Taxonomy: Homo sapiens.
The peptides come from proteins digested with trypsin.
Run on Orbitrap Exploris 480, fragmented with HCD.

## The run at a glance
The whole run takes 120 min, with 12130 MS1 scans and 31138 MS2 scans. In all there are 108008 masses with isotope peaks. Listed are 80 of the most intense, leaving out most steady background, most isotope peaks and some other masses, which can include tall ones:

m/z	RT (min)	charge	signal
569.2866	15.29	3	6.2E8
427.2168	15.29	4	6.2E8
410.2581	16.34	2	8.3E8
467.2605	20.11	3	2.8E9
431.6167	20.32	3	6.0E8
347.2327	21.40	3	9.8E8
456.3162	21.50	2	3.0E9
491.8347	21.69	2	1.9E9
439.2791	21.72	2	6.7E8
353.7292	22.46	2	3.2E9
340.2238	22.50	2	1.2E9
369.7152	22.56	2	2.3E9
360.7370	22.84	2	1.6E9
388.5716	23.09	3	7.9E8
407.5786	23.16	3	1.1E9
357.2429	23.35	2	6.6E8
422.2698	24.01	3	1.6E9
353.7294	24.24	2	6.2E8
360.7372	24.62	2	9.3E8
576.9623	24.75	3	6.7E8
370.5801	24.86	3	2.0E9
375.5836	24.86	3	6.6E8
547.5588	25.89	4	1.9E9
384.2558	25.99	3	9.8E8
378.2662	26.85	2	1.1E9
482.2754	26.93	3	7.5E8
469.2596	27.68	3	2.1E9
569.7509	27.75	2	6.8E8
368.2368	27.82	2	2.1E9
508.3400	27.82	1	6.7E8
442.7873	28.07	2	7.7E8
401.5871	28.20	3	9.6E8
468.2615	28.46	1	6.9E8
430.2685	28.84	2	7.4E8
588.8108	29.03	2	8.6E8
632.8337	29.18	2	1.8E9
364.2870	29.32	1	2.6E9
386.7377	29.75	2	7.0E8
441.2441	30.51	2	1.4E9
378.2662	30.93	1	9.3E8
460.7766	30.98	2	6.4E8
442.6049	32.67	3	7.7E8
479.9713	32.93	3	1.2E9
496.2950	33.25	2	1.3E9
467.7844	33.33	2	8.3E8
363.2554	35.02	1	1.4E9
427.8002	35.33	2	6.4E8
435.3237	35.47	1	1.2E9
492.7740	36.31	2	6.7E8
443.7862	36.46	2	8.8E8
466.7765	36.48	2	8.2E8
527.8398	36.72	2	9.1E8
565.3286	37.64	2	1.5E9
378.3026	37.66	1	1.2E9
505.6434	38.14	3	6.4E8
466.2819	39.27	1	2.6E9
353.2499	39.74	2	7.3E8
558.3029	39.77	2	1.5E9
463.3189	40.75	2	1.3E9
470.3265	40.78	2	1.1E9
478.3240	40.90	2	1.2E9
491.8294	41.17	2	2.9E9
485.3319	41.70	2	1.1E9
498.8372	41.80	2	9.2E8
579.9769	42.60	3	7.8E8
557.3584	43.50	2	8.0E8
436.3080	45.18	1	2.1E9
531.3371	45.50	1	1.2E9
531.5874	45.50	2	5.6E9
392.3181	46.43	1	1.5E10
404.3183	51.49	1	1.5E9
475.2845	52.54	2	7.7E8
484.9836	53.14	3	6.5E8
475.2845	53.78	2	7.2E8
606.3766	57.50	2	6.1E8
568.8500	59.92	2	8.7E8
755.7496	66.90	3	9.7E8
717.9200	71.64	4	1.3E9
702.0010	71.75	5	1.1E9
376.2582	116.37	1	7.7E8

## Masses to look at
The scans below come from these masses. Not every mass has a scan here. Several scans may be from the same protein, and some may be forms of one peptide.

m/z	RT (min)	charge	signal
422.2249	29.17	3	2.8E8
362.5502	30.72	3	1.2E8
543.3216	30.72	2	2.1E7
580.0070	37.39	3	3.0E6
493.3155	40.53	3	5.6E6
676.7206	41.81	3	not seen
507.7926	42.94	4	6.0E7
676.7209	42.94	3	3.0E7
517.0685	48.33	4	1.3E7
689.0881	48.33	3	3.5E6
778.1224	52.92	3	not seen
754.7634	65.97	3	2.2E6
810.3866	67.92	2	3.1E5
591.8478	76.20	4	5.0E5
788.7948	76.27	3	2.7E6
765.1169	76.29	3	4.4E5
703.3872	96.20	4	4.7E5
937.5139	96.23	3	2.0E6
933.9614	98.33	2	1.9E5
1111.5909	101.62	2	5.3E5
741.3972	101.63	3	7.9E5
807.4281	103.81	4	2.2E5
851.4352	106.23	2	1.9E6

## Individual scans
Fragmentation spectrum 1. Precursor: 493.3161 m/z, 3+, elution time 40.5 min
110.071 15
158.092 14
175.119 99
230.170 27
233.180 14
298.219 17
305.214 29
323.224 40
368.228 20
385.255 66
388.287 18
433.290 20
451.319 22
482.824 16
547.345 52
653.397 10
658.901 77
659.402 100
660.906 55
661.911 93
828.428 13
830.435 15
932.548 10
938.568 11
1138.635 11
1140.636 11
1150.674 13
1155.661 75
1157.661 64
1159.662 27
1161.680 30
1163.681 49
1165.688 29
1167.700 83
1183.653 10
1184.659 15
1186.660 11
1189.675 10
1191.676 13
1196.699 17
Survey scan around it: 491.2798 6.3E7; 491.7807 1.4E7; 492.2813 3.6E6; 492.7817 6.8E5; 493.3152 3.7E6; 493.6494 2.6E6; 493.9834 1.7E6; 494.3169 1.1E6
Ranked matches: {"(tmtpro)-QK(tmtpro)VEPLR": 0.95}
Source protein: Apolipoprotein A-I (APOA1, P02647)
Peaks accounted for: 175.12 -> y1 | 385.26 -> y3 | 433.29 -> b2²⁺ | 482.82 -> b3²⁺ | 547.35 -> b4²⁺ | 158.09 -> y1-NH3 | 368.23 -> y3-NH3 | 305.21 -> whole tag

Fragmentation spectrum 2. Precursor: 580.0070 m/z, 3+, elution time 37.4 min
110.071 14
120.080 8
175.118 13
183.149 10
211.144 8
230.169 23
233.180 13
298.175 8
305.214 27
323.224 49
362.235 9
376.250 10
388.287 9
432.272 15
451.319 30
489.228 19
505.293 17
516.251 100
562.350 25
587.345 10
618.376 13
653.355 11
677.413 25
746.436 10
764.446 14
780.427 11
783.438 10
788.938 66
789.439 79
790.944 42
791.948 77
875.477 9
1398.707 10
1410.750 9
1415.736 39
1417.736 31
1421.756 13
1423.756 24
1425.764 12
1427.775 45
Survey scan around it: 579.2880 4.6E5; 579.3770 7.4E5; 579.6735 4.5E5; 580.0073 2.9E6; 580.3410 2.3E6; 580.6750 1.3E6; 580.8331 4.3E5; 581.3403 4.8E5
Ranked matches: {"(tmtpro)-AELQEGARQK(tmtpro)": 0.90}
Source protein: Apolipoprotein A-I (APOA1, P02647)
Peaks accounted for: 451.32 -> y1 | 432.27 -> y5²⁺ | 376.25 -> b1 | 505.29 -> b2 | 618.38 -> b3 | 746.44 -> b4 | 875.48 -> b5 | 562.35 -> y2-NH3 | 305.21 -> whole tag

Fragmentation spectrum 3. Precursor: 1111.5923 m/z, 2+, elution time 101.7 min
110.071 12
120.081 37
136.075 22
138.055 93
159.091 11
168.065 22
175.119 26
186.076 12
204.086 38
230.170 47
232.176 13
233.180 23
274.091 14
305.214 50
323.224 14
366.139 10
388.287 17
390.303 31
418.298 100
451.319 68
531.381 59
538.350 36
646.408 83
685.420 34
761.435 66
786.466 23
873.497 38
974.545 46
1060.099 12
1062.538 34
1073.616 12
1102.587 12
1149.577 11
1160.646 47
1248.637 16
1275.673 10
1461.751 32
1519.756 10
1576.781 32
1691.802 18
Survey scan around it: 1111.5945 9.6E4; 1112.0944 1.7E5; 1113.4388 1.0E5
Ranked matches: {"(tmtpro)-LLDN(deam)WDSVTSTFSK(tmtpro)": 0.99}
Source protein: Apolipoprotein A-I (APOA1, P02647)
Peaks accounted for: 451.32 -> y1 | 538.35 -> y2 | 685.42 -> y3 | 786.47 -> y4 | 873.50 -> y5 | 974.55 -> y6 | 1073.62 -> y7 | 1160.65 -> y8 | 1275.67 -> y9 | 1461.75 -> y10 | 1576.78 -> y11 | 1691.80 -> y12 | 418.30 -> b1 | 531.38 -> b2 | 646.41 -> b3 | 761.44 -> b4 | 1062.54 -> b6 | 1149.58 -> b7 | 1248.64 -> b8 | 1519.76 -> b11-H2O | 390.30 -> a1 | 1102.59 -> precursor-H2O²⁺ | 120.08 -> immonium F | 159.09 -> immonium W | 305.21 -> whole tag

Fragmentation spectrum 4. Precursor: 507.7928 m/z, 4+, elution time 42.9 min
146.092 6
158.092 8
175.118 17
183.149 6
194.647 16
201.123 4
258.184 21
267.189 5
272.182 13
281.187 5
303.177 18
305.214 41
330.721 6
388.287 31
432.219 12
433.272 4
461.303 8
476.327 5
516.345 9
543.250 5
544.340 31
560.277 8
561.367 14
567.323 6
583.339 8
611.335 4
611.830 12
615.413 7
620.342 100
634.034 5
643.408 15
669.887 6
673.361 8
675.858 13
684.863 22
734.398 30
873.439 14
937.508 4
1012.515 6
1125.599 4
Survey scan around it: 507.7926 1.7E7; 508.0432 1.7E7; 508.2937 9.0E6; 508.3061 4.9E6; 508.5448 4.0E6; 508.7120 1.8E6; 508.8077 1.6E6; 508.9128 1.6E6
Ranked matches: {"QK(tmtpro)VEPLRAELQEGAR": 0.99}
Source protein: Apolipoprotein A-I (APOA1, P02647)
Peaks accounted for: 175.12 -> y1 | 303.18 -> y3 | 432.22 -> y4 | 560.28 -> y5 | 673.36 -> y6 | 873.44 -> y8 | 620.34 -> y11²⁺ | 684.86 -> y12²⁺ | 734.40 -> y13²⁺ | 634.03 -> y14³⁺ | 561.37 -> b2 | 281.19 -> b2²⁺ | 330.72 -> b3²⁺ | 158.09 -> y1-NH3 | 543.25 -> y5-NH3 | 1012.52 -> y9-NH3 | 1125.60 -> y10-NH3 | 611.34 -> y11-H2O²⁺ | 611.83 -> y11-NH3²⁺ | 675.86 -> y12-H2O²⁺ | 544.34 -> b2-NH3 | 272.18 -> b2-H2O²⁺ | 643.41 -> b3-NH3 | 669.89 -> b9-NH3²⁺ | 567.32 -> int. PLRAE | 305.21 -> whole tag

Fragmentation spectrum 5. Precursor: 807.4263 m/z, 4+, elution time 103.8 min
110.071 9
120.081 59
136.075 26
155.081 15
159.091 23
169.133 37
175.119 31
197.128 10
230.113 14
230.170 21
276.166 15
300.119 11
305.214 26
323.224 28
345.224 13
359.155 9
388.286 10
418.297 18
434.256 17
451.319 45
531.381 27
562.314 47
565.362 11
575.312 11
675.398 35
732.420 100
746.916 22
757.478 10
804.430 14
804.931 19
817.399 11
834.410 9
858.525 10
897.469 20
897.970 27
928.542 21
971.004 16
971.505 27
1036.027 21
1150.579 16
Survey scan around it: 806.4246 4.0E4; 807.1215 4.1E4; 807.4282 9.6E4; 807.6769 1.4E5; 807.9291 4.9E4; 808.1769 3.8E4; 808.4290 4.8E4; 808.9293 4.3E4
Ranked matches: {"(tmtpro)-EQLGPVTQEFWDNLEK(tmtpro)ETEGLR": 0.99}
Source protein: Apolipoprotein A-I (APOA1, P02647)
Peaks accounted for: 175.12 -> y1 | 345.22 -> y3 | 575.31 -> y5 | 746.92 -> y10²⁺ | 804.43 -> y11²⁺ | 897.47 -> y12²⁺ | 971.00 -> y13²⁺ | 434.26 -> b1 | 562.31 -> b2 | 675.40 -> b3 | 732.42 -> b4 | 928.54 -> b6 | 155.08 -> int. GP | 169.13 -> int. PV-CO | 197.13 -> int. PV | 230.11 -> int. TQ | 359.16 -> int. TQE | 120.08 -> immonium F | 159.09 -> immonium W | 305.21 -> whole tag | 804.93 -> y11²⁺ 13C | 897.97 -> y12²⁺ 13C | 971.51 -> y13²⁺ 13C

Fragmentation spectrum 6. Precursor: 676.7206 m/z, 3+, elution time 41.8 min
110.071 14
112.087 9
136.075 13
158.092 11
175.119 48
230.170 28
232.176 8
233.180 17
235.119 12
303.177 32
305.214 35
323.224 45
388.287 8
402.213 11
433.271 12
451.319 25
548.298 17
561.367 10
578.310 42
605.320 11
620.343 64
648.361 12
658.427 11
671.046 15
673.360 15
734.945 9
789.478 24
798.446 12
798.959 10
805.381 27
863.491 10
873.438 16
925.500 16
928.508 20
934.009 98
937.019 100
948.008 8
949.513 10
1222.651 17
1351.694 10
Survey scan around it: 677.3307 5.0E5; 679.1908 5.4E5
Same neutral mass as scan 4, in a different charge state. Recurring here: scan 4's b2, y1, y3, y6, y8 and y11²⁺.
Ranked matches: {"QK(tmtpro)VEPLRAELQEGAR": 0.99}
Source protein: Apolipoprotein A-I (APOA1, P02647)
Peaks accounted for: 175.12 -> y1 | 303.18 -> y3 | 673.36 -> y6 | 873.44 -> y8 | 620.34 -> y11²⁺ | 561.37 -> b2 | 789.48 -> b4 | 734.95 -> b10²⁺ | 863.49 -> b12²⁺ | 158.09 -> y1-NH3 | 1222.65 -> y11-NH3 | 1351.69 -> y12-NH3 | 671.05 -> precursor-NH3³⁺ | 112.09 -> immonium R-NH3 | 305.21 -> whole tag

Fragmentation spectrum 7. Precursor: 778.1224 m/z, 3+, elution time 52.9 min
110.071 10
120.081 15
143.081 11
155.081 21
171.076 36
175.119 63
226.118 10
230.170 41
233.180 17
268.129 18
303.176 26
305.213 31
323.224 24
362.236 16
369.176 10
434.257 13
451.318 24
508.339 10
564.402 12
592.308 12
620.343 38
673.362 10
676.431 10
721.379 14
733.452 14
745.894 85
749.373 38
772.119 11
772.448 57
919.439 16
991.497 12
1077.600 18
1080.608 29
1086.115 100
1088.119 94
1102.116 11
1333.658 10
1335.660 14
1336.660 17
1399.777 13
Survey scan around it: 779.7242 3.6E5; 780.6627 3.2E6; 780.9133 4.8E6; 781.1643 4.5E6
Against scan 4, this peptide measures about 304.20 Da heavier. The peaks in common include that scan's y1, y3, y6 and y11²⁺.
Ranked matches: {"(tmtpro)-QK(tmtpro)VEPLRAELQEGAR": 0.90}
Source protein: Apolipoprotein A-I (APOA1, P02647)
Peaks accounted for: 175.12 -> y1 | 303.18 -> y3 | 673.36 -> y6 | 620.34 -> y11²⁺ | 772.12 -> precursor-H2O³⁺ | 772.45 -> precursor-NH3³⁺ | 305.21 -> whole tag

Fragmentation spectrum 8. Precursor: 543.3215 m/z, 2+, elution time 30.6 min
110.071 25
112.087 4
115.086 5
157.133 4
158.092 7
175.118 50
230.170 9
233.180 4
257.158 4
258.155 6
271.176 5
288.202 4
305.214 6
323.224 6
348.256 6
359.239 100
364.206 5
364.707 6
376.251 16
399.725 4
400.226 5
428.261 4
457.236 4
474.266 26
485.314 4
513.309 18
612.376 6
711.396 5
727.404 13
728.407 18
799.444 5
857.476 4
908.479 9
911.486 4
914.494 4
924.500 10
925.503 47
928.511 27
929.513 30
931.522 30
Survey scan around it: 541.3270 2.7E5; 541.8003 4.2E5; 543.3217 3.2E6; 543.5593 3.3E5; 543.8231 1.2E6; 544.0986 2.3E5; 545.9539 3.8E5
Ranked matches: {"(tmtpro)-AHVDALR": 0.99}
Source protein: Apolipoprotein A-I (APOA1, P02647)
Peaks accounted for: 175.12 -> y1 | 288.20 -> y2 | 359.24 -> y3 | 474.27 -> y4 | 376.25 -> b1 | 513.31 -> b2 | 612.38 -> b3 | 727.40 -> b4 | 364.21 -> b4²⁺ | 399.73 -> b5²⁺ | 158.09 -> y1-NH3 | 271.18 -> y2-NH3 | 457.24 -> y4-NH3 | 348.26 -> a1 | 485.31 -> a2 | 110.07 -> immonium H | 112.09 -> immonium R-NH3 | 305.21 -> whole tag

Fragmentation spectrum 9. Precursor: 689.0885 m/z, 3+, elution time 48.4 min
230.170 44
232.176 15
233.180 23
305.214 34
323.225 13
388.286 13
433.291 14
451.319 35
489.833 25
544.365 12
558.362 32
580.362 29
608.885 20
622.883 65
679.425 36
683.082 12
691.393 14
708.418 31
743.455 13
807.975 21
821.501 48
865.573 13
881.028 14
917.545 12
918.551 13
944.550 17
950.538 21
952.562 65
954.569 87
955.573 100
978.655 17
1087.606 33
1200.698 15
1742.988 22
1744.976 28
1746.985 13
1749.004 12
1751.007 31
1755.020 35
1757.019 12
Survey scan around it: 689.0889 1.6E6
Ranked matches: {"(tmtpro)-QK(tmtpro)LHELQEK(tmtpro)": 0.99}
Source protein: Apolipoprotein A-I (APOA1, P02647)
Peaks accounted for: 451.32 -> y1 | 580.36 -> y2 | 708.42 -> y3 | 821.50 -> y4 | 950.54 -> y5 | 1087.61 -> y6 | 1200.70 -> y7 | 865.57 -> b2 | 433.29 -> b2²⁺ | 978.66 -> b3 | 489.83 -> b3²⁺ | 558.36 -> b4²⁺ | 622.88 -> b5²⁺ | 679.43 -> b6²⁺ | 743.46 -> b7²⁺ | 807.98 -> b8²⁺ | 691.39 -> y3-NH3 | 683.08 -> precursor-H2O³⁺ | 305.21 -> whole tag

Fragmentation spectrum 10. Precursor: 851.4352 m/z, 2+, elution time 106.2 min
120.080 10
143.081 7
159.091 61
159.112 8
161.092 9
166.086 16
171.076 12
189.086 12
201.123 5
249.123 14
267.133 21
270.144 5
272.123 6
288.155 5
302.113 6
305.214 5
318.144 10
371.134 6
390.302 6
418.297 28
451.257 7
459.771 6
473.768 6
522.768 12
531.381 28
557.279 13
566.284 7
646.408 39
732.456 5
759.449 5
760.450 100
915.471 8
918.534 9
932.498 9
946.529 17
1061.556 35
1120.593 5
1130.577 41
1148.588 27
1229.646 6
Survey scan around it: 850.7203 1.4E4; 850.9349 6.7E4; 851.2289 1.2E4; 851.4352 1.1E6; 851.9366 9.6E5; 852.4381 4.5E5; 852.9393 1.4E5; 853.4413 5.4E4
Against scan 3, the neutral mass is about 520.31 Da lighter. Shared peaks include that scan's b1, b2 and b3.
Ranked matches: {"(tmtpro)-LLDNWDSVTSTF": 0.99}
Source protein: Apolipoprotein A-I (APOA1, P02647)
Peaks accounted for: 166.09 -> y1 | 267.13 -> y2 | 418.30 -> b1 | 531.38 -> b2 | 646.41 -> b3 | 760.45 -> b4 | 946.53 -> b5 | 1061.56 -> b6 | 1148.59 -> b7 | 249.12 -> y2-H2O | 1130.58 -> b7-H2O | 1229.65 -> b8-H2O | 390.30 -> a1 | 732.46 -> a4 | 918.53 -> a5 | 1120.59 -> a7 | 161.09 -> int. TS-CO | 171.08 -> int. TS-H2O | 189.09 -> int. TS | 201.12 -> int. VT | 270.14 -> int. SVT-H2O | 288.16 -> int. SVT | 302.11 -> int. WD | 120.08 -> immonium F | 159.09 -> immonium W | 305.21 -> whole tag

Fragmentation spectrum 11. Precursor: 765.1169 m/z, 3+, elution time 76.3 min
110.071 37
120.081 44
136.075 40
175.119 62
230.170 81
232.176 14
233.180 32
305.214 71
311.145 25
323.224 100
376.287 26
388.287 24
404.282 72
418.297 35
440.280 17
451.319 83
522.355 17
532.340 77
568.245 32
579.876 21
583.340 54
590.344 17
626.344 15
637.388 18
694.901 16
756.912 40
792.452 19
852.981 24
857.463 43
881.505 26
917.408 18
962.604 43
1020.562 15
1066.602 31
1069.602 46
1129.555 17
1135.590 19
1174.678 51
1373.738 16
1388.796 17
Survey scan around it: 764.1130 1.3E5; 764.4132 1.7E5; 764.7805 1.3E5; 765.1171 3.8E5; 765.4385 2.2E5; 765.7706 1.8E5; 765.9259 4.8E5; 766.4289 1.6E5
Ranked matches: {"(tmtpro)-VQPYLDDFQK(tmtpro)K(tmtpro)": 0.99}
Source protein: Apolipoprotein A-I (APOA1, P02647)
Peaks accounted for: 451.32 -> y1 | 579.88 -> y4²⁺ | 637.39 -> y5²⁺ | 1388.80 -> y6 | 694.90 -> y6²⁺ | 881.51 -> y9²⁺ | 404.28 -> b1 | 532.34 -> b2 | 792.45 -> b4 | 1020.56 -> b6 | 1135.59 -> b7 | 376.29 -> a1 | 120.08 -> immonium F | 136.08 -> immonium Y | 305.21 -> whole tag

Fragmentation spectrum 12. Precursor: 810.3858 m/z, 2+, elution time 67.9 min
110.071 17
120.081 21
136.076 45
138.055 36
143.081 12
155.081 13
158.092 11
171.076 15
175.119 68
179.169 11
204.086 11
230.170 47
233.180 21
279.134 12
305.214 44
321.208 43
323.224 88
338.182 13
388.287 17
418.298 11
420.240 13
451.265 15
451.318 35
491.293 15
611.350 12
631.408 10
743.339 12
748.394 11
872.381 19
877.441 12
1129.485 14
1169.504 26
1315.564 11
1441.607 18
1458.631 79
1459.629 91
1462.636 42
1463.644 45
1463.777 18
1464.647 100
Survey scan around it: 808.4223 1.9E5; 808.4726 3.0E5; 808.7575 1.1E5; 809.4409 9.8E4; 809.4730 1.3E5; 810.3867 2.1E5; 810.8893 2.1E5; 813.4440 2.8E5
Ranked matches: {"(tmtpro)-WQEEM(diox)ELYR": 0.85, "none of these": 0.15}
Source protein: Apolipoprotein A-I (APOA1, P02647)
Peaks accounted for: 175.12 -> y1 | 338.18 -> y2 | 451.27 -> y3 | 743.34 -> y5 | 872.38 -> y6 | 1129.49 -> y8 | 491.29 -> b1 | 748.39 -> b3 | 877.44 -> b4 | 1169.50 -> b6 | 158.09 -> y1-NH3 | 136.08 -> immonium Y | 305.21 -> whole tag

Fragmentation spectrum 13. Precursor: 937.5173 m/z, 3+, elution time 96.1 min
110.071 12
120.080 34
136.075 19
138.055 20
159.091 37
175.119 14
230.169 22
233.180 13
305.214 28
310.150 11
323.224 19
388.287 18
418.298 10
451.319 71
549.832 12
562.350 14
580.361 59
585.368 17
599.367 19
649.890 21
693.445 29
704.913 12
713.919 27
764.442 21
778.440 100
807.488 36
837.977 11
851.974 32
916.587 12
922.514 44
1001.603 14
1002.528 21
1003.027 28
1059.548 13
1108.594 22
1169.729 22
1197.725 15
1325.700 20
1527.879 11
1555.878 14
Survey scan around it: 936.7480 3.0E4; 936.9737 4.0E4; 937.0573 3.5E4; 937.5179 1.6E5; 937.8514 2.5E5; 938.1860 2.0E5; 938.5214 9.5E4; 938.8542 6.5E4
Ranked matches: {"(tmtpro)-LREQLGPVTQEFWDNLEK(tmtpro)": 0.99}
Source protein: Apolipoprotein A-I (APOA1, P02647)
Peaks accounted for: 451.32 -> y1 | 580.36 -> y2 | 693.45 -> y3 | 807.49 -> y4 | 922.51 -> y5 | 1108.59 -> y6 | 418.30 -> b1 | 1001.60 -> b6 | 549.83 -> b7²⁺ | 1197.73 -> b8 | 599.37 -> b8²⁺ | 649.89 -> b9²⁺ | 713.92 -> b10²⁺ | 1555.88 -> b11 | 778.44 -> b11²⁺ | 851.97 -> b12²⁺ | 1002.53 -> b14²⁺ | 1059.55 -> b15²⁺ | 562.35 -> y2-H2O | 704.91 -> b10-H2O²⁺ | 1169.73 -> a8 | 1527.88 -> a11 | 120.08 -> immonium F | 159.09 -> immonium W | 305.21 -> whole tag | 1003.03 -> b14²⁺ 13C

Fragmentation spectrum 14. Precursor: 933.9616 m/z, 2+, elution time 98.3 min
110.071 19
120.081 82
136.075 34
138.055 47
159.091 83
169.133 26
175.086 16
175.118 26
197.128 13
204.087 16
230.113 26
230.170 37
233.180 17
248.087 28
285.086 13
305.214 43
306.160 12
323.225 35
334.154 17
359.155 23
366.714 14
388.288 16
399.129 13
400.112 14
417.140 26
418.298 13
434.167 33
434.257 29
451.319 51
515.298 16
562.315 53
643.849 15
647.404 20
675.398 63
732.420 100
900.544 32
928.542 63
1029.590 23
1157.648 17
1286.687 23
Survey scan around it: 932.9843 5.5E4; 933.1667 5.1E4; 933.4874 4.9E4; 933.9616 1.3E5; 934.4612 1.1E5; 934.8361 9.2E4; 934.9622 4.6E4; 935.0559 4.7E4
Compared with scan 5, this peptide measures about 1359.77 Da lighter. Recurring here: scan 5's b1, b2, b3, b4 and b6.
Ranked matches: {"(tmtpro)-EQLGPVTQEFWDN": 0.99}
Source protein: Apolipoprotein A-I (APOA1, P02647)
Peaks accounted for: 248.09 -> y2 | 434.17 -> y3 | 434.26 -> b1 | 562.32 -> b2 | 675.40 -> b3 | 732.42 -> b4 | 928.54 -> b6 | 1029.59 -> b7 | 1157.65 -> b8 | 1286.69 -> b9 | 417.14 -> y3-NH3 | 647.40 -> a3 | 900.54 -> a6 | 169.13 -> int. PV-CO | 197.13 -> int. PV | 230.11 -> int. TQ | 306.16 -> int. FW-CO | 334.15 -> int. FW | 359.16 -> int. TQE | 120.08 -> immonium F | 159.09 -> immonium W | 305.21 -> whole tag

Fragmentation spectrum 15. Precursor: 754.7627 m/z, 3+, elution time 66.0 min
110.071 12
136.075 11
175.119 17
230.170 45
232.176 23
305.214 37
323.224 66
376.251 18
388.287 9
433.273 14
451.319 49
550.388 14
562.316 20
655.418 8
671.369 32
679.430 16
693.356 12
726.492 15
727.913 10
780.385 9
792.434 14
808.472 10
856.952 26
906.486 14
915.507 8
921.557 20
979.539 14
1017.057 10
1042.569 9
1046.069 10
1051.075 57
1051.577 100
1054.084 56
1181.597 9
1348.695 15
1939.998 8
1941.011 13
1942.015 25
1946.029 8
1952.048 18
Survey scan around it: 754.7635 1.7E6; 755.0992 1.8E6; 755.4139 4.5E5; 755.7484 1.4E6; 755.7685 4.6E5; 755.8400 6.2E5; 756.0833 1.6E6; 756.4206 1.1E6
Ranked matches: not identified

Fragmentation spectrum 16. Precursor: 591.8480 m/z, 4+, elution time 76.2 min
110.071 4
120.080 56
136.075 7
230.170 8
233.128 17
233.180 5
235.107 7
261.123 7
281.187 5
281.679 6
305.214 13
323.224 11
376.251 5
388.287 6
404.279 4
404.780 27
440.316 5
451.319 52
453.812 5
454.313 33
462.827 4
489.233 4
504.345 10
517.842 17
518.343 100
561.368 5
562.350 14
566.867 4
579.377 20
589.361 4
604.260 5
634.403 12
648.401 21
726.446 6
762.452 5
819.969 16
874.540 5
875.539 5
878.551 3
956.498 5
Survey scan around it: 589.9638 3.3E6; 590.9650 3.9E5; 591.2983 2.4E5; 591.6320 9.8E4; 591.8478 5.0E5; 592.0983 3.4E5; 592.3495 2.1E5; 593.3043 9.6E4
Ranked matches: {"(tmtpro)-AK(tmtpro)VQPYLDDFQK(tmtpro)": 0.99}
Source protein: Apolipoprotein A-I (APOA1, P02647)
Peaks accounted for: 451.32 -> y1 | 579.38 -> y2 | 726.45 -> y3 | 956.50 -> y5 | 376.25 -> b1 | 404.78 -> b2²⁺ | 454.31 -> b3²⁺ | 518.34 -> b4²⁺ | 566.87 -> b5²⁺ | 648.40 -> b6²⁺ | 762.45 -> b8²⁺ | 819.97 -> b9²⁺ | 561.37 -> y2-H2O | 562.35 -> y2-NH3 | 281.68 -> y2-NH3²⁺ | 233.13 -> int. PY-CO | 261.12 -> int. PY | 489.23 -> int. PYLD | 604.26 -> int. PYLDD | 120.08 -> immonium F | 136.08 -> immonium Y | 305.21 -> whole tag

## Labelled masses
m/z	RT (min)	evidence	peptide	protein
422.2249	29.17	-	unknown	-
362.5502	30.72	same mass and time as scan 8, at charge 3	(tmtpro)-AHVDALR	APOA1
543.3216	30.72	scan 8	(tmtpro)-AHVDALR	APOA1
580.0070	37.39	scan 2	(tmtpro)-AELQEGARQK(tmtpro)	APOA1
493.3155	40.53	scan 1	(tmtpro)-QK(tmtpro)VEPLR	APOA1
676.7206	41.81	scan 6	QK(tmtpro)VEPLRAELQEGAR	APOA1
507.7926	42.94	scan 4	QK(tmtpro)VEPLRAELQEGAR	APOA1
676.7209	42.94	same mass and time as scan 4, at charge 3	QK(tmtpro)VEPLRAELQEGAR	APOA1
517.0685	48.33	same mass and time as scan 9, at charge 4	(tmtpro)-QK(tmtpro)LHELQEK(tmtpro)	APOA1
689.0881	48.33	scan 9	(tmtpro)-QK(tmtpro)LHELQEK(tmtpro)	APOA1
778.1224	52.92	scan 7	(tmtpro)-QK(tmtpro)VEPLRAELQEGAR	APOA1
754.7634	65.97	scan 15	unknown	-
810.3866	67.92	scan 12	(tmtpro)-WQEEM(diox)ELYR	APOA1
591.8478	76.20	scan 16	(tmtpro)-AK(tmtpro)VQPYLDDFQK(tmtpro)	APOA1
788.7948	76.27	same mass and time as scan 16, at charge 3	(tmtpro)-AK(tmtpro)VQPYLDDFQK(tmtpro)	APOA1
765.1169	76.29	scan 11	(tmtpro)-VQPYLDDFQK(tmtpro)K(tmtpro)	APOA1
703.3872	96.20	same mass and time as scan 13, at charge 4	(tmtpro)-LREQLGPVTQEFWDNLEK(tmtpro)	APOA1
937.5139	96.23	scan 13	(tmtpro)-LREQLGPVTQEFWDNLEK(tmtpro)	APOA1
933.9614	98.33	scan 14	(tmtpro)-EQLGPVTQEFWDN	APOA1
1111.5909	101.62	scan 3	(tmtpro)-LLDN(deam)WDSVTSTFSK(tmtpro)	APOA1
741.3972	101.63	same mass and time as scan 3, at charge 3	(tmtpro)-LLDN(deam)WDSVTSTFSK(tmtpro)	APOA1
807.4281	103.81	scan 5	(tmtpro)-EQLGPVTQEFWDNLEK(tmtpro)ETEGLR	APOA1
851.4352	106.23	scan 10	(tmtpro)-LLDNWDSVTSTF	APOA1

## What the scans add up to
- Scans 1, 2, 3, 4, 5, 6, 7, 8, 9, 10, 11, 12, 13, 14 and 16: 13 peptides of Apolipoprotein A-I (APOA1, P02647). These scans cover residues 70-107, 119-164 and 178-184 of its 267 residues.